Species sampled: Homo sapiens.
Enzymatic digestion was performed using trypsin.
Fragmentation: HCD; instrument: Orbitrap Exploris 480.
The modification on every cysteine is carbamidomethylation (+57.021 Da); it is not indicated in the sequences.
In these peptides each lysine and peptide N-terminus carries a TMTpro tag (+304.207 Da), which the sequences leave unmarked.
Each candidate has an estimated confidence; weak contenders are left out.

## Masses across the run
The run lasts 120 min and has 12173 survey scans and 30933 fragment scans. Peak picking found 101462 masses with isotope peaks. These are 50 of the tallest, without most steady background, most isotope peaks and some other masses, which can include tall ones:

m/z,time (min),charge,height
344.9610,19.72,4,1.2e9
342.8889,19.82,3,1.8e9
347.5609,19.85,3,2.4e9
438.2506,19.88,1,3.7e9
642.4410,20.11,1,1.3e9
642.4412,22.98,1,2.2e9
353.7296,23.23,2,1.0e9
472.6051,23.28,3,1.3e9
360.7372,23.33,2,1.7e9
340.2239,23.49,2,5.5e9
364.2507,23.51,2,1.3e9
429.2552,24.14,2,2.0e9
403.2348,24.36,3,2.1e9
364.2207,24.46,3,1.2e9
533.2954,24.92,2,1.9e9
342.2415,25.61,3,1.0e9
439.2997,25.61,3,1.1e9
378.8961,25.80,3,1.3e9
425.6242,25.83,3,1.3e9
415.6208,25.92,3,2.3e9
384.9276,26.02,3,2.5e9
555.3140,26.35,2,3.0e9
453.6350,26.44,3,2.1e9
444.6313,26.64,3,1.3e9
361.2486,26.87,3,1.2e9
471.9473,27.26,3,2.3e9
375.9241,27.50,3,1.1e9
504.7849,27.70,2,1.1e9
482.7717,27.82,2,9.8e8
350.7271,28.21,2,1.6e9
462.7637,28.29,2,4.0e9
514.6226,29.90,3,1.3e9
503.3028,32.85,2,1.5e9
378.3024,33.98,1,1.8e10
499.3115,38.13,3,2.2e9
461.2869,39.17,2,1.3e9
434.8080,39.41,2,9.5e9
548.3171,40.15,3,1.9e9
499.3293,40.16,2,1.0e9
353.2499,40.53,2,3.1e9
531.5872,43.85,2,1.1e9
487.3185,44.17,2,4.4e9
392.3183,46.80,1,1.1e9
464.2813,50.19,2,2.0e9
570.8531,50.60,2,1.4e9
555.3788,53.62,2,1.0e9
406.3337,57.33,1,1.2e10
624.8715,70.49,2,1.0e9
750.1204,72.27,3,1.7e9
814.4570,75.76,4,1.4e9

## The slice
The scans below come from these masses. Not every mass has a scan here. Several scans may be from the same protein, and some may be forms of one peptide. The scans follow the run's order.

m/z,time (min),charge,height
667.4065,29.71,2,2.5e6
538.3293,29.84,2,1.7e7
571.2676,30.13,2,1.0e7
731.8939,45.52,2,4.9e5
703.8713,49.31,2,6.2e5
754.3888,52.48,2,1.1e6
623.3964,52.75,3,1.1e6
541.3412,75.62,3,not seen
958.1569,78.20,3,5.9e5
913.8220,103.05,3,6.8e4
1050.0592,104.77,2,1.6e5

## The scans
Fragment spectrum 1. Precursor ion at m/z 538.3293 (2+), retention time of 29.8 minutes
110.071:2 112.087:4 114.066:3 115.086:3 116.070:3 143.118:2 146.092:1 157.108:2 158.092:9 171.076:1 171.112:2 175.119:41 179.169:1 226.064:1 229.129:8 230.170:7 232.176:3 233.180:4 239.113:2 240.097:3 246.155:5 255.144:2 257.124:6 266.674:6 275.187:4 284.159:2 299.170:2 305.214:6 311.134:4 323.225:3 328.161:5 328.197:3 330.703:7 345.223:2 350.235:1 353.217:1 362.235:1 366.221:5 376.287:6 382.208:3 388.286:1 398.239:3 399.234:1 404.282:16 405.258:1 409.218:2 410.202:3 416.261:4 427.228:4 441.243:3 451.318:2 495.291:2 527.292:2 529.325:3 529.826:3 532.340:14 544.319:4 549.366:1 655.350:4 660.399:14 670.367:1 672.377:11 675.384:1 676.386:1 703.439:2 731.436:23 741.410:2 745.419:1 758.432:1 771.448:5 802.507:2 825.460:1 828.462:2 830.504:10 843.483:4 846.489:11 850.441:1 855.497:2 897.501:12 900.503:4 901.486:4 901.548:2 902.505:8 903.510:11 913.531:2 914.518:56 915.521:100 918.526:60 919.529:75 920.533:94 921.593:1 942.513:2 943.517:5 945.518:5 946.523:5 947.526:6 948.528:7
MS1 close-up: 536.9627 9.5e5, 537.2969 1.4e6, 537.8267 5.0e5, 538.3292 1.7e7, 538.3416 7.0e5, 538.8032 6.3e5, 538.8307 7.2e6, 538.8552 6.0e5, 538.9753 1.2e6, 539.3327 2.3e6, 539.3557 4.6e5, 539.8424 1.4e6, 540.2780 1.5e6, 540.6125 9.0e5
Suggested sequence: VQQAVAR
Match confidence: 0.99
Other contenders: none
Peak annotations: 112.087 -> R-NH3 immonium; 157.108 -> y1-H2O; 158.092 -> y1-NH3; 175.119 -> y1; 229.129 -> y2-NH3; 246.155 -> y2; 299.170 -> QAV internal; 305.214 -> intact tag; 328.161 -> QQA internal; 328.197 -> y3-NH3; 345.223 -> y3; 376.287 -> a1; 399.234 -> y4-NH3; 404.282 -> b1; 416.261 -> y4; 427.228 -> QQAV internal; 527.292 -> y5-NH3; 529.325 -> parent-H2O²⁺; 529.826 -> parent-H2O²⁺ M+1; 532.340 -> b2; 544.319 -> y5; 655.350 -> y6-NH3; 660.399 -> b3; 672.377 -> y6; 703.439 -> a4; 731.436 -> b4; 802.507 -> a5; 830.504 -> b5; 901.548 -> b6

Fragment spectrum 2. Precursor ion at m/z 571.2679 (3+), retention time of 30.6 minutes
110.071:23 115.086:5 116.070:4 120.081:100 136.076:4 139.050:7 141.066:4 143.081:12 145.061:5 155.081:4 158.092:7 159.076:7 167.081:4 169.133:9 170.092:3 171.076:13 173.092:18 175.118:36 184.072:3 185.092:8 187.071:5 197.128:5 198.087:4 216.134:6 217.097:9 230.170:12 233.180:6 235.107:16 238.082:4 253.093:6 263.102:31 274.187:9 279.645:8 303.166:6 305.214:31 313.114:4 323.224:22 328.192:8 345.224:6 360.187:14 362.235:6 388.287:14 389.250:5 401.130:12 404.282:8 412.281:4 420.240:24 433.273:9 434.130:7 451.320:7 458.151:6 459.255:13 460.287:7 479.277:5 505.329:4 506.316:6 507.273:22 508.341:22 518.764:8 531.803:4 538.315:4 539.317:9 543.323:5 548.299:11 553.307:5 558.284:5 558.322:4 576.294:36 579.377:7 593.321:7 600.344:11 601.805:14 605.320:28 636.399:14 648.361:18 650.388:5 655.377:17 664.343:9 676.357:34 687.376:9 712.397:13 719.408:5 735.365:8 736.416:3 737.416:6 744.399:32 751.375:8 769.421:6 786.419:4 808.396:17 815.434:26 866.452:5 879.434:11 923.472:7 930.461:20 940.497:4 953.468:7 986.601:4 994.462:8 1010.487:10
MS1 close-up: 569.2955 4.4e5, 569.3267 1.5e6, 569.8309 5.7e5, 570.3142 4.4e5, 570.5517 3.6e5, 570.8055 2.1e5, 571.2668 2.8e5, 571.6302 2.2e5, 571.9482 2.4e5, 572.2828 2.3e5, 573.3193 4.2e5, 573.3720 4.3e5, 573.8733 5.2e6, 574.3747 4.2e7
Suggested sequence: none found

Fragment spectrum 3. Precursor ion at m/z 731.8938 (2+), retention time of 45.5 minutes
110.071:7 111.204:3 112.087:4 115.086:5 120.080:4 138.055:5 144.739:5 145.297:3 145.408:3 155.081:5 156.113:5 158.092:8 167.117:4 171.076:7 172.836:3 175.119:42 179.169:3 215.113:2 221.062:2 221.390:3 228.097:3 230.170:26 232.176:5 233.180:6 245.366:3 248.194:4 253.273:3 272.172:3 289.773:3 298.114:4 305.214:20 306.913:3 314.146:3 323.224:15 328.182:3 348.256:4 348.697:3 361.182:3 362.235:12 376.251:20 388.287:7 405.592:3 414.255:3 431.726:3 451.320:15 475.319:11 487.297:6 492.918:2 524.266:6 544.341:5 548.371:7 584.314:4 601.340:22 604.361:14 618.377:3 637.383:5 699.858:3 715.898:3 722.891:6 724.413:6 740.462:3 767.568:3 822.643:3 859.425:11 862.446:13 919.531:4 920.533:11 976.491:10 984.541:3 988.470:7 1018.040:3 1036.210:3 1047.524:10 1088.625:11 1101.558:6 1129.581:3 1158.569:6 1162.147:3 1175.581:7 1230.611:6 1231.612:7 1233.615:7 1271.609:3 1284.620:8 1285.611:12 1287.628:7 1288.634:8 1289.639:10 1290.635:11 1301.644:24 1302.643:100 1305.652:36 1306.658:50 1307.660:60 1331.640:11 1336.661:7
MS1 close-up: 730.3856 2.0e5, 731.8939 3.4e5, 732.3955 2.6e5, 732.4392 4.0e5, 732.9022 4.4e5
Suggested sequence: GLEEENAQLR
Match confidence: 0.99
Other contenders: none
Peak annotations: 112.087 -> R-NH3 immonium; 158.092 -> y1-NH3; 175.119 -> y1; 305.214 -> intact tag; 314.146 -> NAQ internal; 362.235 -> b1; 475.319 -> b2; 487.297 -> y4; 584.314 -> y5-NH3; 601.340 -> y5; 604.361 -> b3; 722.891 -> parent-H2O²⁺; 859.425 -> y7; 862.446 -> b5; 976.491 -> b6; 988.470 -> y8; 1047.524 -> b7; 1101.558 -> y9; 1175.581 -> b8

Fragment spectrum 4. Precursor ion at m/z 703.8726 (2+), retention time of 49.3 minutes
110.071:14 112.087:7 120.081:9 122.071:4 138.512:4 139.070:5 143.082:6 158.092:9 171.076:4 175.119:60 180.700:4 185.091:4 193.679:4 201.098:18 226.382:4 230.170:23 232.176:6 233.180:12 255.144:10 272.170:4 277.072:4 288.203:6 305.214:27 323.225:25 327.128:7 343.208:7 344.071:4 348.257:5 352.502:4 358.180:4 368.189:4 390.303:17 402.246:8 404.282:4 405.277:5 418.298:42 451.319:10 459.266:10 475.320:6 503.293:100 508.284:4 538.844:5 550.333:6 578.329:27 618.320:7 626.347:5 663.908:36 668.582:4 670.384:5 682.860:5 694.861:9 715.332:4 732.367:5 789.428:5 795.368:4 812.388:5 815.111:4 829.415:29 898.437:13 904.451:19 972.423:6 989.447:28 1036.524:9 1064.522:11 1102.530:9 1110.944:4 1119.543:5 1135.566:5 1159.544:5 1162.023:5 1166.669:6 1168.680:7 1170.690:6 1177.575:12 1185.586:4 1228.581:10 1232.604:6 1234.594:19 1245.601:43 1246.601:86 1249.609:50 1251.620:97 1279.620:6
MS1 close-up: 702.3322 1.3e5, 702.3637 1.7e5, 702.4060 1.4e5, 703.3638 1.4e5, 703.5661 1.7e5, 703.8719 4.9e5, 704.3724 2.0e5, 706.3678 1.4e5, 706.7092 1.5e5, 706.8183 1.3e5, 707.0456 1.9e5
Suggested sequence: ICPNDTGGLR
Match confidence: 0.99
Other contenders: none
Peak annotations: 112.087 -> R-NH3 immonium; 158.092 -> y1-NH3; 175.119 -> y1; 288.203 -> y2; 305.214 -> intact tag; 327.128 -> PND internal; 390.303 -> a1; 402.246 -> y4; 418.298 -> b1; 503.293 -> y5; 550.333 -> a2; 578.329 -> b2; 618.320 -> y6; 694.861 -> parent-H2O²⁺; 715.332 -> y7-NH3; 732.367 -> y7; 789.428 -> b4; 812.388 -> y8-NH3; 829.415 -> y8; 904.451 -> b5; 972.423 -> y9-NH3; 989.447 -> y9; 1119.543 -> b8

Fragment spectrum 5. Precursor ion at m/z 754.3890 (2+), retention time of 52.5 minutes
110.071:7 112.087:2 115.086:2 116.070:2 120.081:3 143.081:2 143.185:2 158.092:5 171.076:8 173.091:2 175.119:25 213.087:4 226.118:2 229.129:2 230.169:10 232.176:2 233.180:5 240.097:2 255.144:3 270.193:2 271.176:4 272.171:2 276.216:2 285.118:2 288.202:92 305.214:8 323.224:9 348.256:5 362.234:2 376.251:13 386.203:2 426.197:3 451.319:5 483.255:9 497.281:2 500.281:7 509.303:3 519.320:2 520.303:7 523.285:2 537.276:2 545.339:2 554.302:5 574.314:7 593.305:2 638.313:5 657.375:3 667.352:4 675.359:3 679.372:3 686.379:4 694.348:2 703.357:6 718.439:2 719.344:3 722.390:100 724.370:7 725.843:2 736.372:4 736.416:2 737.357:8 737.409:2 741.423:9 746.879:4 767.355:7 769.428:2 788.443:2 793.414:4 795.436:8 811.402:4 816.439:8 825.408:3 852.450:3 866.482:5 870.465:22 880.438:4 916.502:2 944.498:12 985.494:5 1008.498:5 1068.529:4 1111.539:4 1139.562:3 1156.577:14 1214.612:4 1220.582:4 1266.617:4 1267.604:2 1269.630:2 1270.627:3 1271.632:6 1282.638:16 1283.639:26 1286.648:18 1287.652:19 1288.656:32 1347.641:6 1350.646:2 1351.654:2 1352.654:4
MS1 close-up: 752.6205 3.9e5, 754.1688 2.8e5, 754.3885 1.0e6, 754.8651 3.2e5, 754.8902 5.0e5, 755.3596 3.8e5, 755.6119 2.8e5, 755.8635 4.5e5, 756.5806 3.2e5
Suggested sequence: AM[Oxidation]DEIQPDLR
Match confidence: 0.99
Other contenders: none
Peak annotations: 112.087 -> R-NH3 immonium; 158.092 -> y1-NH3; 175.119 -> y1; 270.193 -> y2-H2O; 271.176 -> y2-NH3; 288.202 -> y2; 305.214 -> intact tag; 348.256 -> a1; 376.251 -> b1; 386.203 -> y3-NH3; 483.255 -> y4-NH3; 500.281 -> y4; 523.285 -> b2; 574.314 -> b3-CH4SO; 638.313 -> b3; 703.357 -> b4-CH4SO; 722.390 -> parent-CH4SO²⁺; 741.423 -> y6; 767.355 -> b4; 816.439 -> b5-CH4SO; 852.450 -> y7-H2O; 870.465 -> y7; 880.438 -> b5; 944.498 -> b6-CH4SO; 985.494 -> y8; 1008.498 -> b6; 1068.529 -> y9-CH4SO; 1156.577 -> b8-CH4SO; 1220.582 -> b8

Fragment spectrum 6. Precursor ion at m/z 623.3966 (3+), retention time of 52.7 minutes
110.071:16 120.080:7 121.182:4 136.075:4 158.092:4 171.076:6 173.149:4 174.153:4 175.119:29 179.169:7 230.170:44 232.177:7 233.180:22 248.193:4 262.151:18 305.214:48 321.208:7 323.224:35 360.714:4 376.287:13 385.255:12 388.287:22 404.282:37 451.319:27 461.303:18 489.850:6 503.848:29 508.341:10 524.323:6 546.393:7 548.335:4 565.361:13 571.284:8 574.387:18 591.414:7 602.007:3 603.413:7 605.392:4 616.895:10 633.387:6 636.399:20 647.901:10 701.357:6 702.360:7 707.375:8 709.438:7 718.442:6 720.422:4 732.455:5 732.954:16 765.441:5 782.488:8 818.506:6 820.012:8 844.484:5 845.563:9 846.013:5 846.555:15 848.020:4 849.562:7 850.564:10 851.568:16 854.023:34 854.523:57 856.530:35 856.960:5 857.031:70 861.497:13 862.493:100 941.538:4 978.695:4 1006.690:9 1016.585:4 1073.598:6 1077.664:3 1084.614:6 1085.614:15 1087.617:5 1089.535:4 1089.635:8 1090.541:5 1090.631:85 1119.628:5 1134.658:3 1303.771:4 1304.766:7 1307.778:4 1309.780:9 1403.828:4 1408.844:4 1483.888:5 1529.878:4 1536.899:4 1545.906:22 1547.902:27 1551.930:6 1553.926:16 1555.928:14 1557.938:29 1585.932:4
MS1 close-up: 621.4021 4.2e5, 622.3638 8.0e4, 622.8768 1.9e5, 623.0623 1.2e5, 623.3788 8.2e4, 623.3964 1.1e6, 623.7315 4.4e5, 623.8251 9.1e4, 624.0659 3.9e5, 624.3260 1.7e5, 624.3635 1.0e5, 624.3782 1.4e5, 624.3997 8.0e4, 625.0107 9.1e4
Suggested sequence: VGLKPEANK
Match confidence: 0.99
Other contenders: none
Peak annotations: 305.214 -> intact tag; 376.287 -> a1; 404.282 -> b1; 451.319 -> y1; 461.303 -> b2; 503.848 -> b4²⁺; 546.393 -> a3; 548.335 -> y2-NH3; 565.361 -> y2; 574.387 -> b3; 603.413 -> GLK internal; 616.895 -> b6²⁺; 636.399 -> y3; 647.901 -> y6²⁺; 709.438 -> b8²⁺; 732.954 -> y8²⁺; 765.441 -> y4; 844.484 -> y5-H2O; 862.493 -> y5; 978.695 -> a4; 1006.690 -> b4

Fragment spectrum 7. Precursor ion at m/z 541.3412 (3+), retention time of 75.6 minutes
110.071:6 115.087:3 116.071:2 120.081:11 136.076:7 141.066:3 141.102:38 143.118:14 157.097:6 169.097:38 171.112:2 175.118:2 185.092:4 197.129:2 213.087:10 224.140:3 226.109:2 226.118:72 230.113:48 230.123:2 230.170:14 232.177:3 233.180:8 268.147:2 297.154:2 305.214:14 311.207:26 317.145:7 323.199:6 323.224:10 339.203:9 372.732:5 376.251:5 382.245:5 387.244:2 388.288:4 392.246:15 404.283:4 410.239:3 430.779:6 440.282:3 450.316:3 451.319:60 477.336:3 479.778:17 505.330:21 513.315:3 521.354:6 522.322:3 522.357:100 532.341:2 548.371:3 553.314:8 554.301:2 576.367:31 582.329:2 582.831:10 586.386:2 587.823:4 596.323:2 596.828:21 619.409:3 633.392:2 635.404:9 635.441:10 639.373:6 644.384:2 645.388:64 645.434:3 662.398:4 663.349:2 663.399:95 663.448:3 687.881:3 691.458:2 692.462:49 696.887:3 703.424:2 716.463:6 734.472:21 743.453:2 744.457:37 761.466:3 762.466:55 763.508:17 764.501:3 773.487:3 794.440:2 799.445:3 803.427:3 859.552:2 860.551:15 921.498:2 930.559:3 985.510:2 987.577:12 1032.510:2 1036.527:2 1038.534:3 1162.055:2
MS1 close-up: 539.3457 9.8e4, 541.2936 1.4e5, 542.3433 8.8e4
Suggested sequence: SLASVPAGIAK
Match confidence: 0.99
Other contenders: none
Peak annotations: 141.102 -> PA-CO internal; 143.118 -> GI-CO internal; 169.097 -> PA internal; 171.112 -> GI internal; 197.129 -> VP internal; 226.118 -> PAG internal; 305.214 -> intact tag; 339.203 -> PAGI internal; 392.246 -> b1; 410.239 -> PAGIA internal; 430.779 -> y6²⁺; 451.319 -> y1; 477.336 -> a2; 505.330 -> b2; 522.357 -> y2; 548.371 -> a3; 576.367 -> b3; 635.404 -> a4; 635.441 -> y3; 645.388 -> b4-H2O; 663.399 -> b4; 692.462 -> y4; 734.472 -> a5; 744.457 -> b5-H2O; 762.466 -> b5; 860.551 -> y6; 930.559 -> b7; 987.577 -> b8

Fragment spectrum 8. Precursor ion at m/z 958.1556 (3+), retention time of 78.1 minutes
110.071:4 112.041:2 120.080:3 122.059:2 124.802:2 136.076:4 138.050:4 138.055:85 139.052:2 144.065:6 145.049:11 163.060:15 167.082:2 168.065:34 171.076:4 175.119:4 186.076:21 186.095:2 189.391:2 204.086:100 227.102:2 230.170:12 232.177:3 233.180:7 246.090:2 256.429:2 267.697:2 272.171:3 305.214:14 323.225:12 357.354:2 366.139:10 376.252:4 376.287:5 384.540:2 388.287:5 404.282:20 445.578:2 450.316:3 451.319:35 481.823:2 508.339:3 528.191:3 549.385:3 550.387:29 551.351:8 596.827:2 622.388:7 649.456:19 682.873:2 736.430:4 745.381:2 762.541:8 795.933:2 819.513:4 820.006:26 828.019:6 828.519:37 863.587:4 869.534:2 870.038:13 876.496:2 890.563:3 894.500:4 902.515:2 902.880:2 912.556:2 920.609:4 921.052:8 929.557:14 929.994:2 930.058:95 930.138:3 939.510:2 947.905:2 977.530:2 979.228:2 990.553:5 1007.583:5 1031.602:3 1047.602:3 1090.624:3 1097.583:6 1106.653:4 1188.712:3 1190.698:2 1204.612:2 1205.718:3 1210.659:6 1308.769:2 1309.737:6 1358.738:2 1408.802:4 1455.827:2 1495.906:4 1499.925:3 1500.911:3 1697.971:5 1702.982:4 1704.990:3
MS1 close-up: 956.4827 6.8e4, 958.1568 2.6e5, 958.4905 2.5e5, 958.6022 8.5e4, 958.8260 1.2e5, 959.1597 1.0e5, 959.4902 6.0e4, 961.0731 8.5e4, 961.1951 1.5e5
Suggested sequence: VFAN[Glycan:HexNAc2Hex5]GTLVVK
Match confidence: 0.90
Other contenders: none
Peak annotations: 120.080 -> F immonium; 138.055 -> oxonium HexNAc fragment; 144.065 -> oxonium HexNAc fragment; 168.065 -> oxonium HexNAc-2H2O; 186.076 -> oxonium HexNAc-H2O; 204.086 -> oxonium HexNAc; 305.214 -> intact tag; 366.139 -> oxonium HexHexNAc; 376.287 -> a1; 404.282 -> b1; 451.319 -> y1; 528.191 -> oxonium Hex2HexNAc; 550.387 -> y2; 551.351 -> b2; 622.388 -> b3; 649.456 -> y3; 736.430 -> b4; 762.541 -> y4; 828.519 -> Y0²⁺; 863.587 -> y5; 876.496 -> b6-H2O; 894.500 -> b6; 920.609 -> y6; 930.058 -> Y1²⁺; 990.553 -> b7-NH3; 1007.583 -> b7; 1031.602 -> Y2²⁺; 1106.653 -> b8; 1205.718 -> b9

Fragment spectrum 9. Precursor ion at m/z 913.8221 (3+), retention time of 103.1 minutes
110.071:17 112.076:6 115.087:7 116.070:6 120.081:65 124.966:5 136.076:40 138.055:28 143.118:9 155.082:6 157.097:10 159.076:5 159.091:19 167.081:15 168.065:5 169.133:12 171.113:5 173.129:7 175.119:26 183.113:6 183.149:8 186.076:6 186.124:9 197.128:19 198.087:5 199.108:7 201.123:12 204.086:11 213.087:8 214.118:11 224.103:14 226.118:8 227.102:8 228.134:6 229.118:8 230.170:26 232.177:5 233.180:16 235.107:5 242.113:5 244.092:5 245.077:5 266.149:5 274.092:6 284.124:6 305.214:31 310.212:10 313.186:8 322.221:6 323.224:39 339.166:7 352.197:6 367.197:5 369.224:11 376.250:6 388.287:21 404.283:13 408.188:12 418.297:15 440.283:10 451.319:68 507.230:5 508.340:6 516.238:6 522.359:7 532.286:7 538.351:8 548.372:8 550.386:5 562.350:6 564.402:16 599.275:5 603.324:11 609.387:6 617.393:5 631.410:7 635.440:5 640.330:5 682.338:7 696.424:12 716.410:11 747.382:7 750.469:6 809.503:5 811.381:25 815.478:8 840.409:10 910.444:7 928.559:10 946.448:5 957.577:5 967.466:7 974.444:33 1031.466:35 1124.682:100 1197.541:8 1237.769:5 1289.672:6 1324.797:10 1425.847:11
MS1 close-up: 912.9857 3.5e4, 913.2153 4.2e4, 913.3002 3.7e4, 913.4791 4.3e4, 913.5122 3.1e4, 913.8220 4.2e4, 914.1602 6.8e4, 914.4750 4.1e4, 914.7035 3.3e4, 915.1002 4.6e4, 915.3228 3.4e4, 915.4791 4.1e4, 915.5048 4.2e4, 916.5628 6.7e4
Suggested sequence: M[Oxidation]ETEYGPSVTSIPVIVIAYPPR
Match confidence: 0.99
Other contenders: none
Peak annotations: 136.076 -> Y immonium; 175.119 -> y1; 224.103 -> GPS-H2O internal; 242.113 -> GPS internal; 305.214 -> intact tag; 310.212 -> IPV internal; 352.197 -> y3-NH3; 369.224 -> y3; 532.286 -> y4; 603.324 -> y5; 682.338 -> b3; 716.410 -> y6; 747.382 -> b4-CH4SO; 811.381 -> b4; 815.478 -> y7; 910.444 -> b5-CH4SO; 928.559 -> y8; 946.448 -> a5; 967.466 -> b6-CH4SO; 974.444 -> b5; 1031.466 -> b6; 1124.682 -> y10; 1197.541 -> b8-H2O; 1237.769 -> y11; 1324.797 -> y12; 1425.847 -> y13

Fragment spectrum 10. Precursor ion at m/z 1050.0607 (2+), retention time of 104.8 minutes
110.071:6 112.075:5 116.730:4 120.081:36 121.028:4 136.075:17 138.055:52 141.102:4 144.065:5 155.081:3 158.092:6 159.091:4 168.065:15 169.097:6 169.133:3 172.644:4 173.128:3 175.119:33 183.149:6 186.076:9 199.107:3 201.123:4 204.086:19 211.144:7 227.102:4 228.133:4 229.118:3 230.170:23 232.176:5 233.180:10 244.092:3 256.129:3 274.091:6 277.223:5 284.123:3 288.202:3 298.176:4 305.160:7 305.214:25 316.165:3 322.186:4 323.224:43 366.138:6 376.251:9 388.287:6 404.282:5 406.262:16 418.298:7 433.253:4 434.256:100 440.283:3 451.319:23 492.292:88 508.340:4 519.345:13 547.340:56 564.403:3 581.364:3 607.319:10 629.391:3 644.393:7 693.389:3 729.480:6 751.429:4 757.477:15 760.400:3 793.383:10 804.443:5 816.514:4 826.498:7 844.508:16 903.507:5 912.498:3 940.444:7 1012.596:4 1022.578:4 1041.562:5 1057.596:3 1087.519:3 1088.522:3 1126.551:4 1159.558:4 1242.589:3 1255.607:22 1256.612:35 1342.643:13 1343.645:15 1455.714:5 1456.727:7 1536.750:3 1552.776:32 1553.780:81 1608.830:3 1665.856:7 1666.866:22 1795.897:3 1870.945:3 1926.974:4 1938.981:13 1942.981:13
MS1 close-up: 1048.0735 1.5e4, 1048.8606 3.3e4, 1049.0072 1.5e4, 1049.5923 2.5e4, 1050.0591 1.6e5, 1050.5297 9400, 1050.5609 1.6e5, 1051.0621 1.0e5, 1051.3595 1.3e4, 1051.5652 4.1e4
Suggested sequence: ELPLSPAFFGEDGIFR
Match confidence: 0.99
Other contenders: none
Peak annotations: 120.081 -> F immonium; 141.102 -> PA-CO internal; 158.092 -> y1-NH3; 169.097 -> PA internal; 173.128 -> LS-CO internal; 175.119 -> y1; 183.149 -> LP-CO internal; 201.123 -> LS internal; 211.144 -> LP internal; 256.129 -> SPA internal; 298.176 -> PLS internal; 305.160 -> y2-NH3; 305.214 -> intact tag; 316.165 -> PAF internal; 322.186 -> y2; 406.262 -> a1; 434.256 -> b1; 492.292 -> y4; 519.345 -> a2; 547.340 -> b2; 607.319 -> y5; 644.393 -> b3; 729.480 -> a4; 757.477 -> b4; 793.383 -> y7; 816.514 -> a5; 826.498 -> b5-H2O; 844.508 -> b5; 940.444 -> y8; 1012.596 -> b7; 1087.519 -> y9; 1088.522 -> y9 M+1; 1255.607 -> y11; 1342.643 -> y12; 1343.645 -> y12 M+1; 1455.714 -> y13; 1456.727 -> y13 M+1; 1552.776 -> y14; 1665.856 -> y15

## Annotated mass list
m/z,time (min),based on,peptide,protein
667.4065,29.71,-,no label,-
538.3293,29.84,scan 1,VQQAVAR,PLPBP
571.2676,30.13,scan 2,no label,-
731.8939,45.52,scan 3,GLEEENAQLR,PBXIP1
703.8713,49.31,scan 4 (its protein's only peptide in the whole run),ICPNDTGGLR,SEMA3C (rests on one peptide)
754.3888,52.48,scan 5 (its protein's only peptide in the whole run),AM[Oxidation]DEIQPDLR,VPS28 (rests on one peptide)
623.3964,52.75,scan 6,VGLKPEANK,MXRA5
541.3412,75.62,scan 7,SLASVPAGIAK,MXRA5
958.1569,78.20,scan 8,VFAN[Glycan:HexNAc2Hex5]GTLVVK,MXRA5
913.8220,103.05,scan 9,M[Oxidation]ETEYGPSVTSIPVIVIAYPPR,MXRA5
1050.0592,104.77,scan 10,ELPLSPAFFGEDGIFR,PBXIP1

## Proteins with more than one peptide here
- Scans 3 and 10: 2 peptides of Pre-B-cell leukemia transcription factor-interacting protein 1 (PBXIP1, Q96AQ6). These scans cover residues 305-314 and 635-650 of its 731 residues.
- Scans 6, 7, 8 and 9: 4 peptides of Matrix-remodeling-associated protein 5 (MXRA5, Q9NR99). These scans cover residues 45-55, 2200-2209, 2633-2641 and 2713-2734 of its 2828 residues.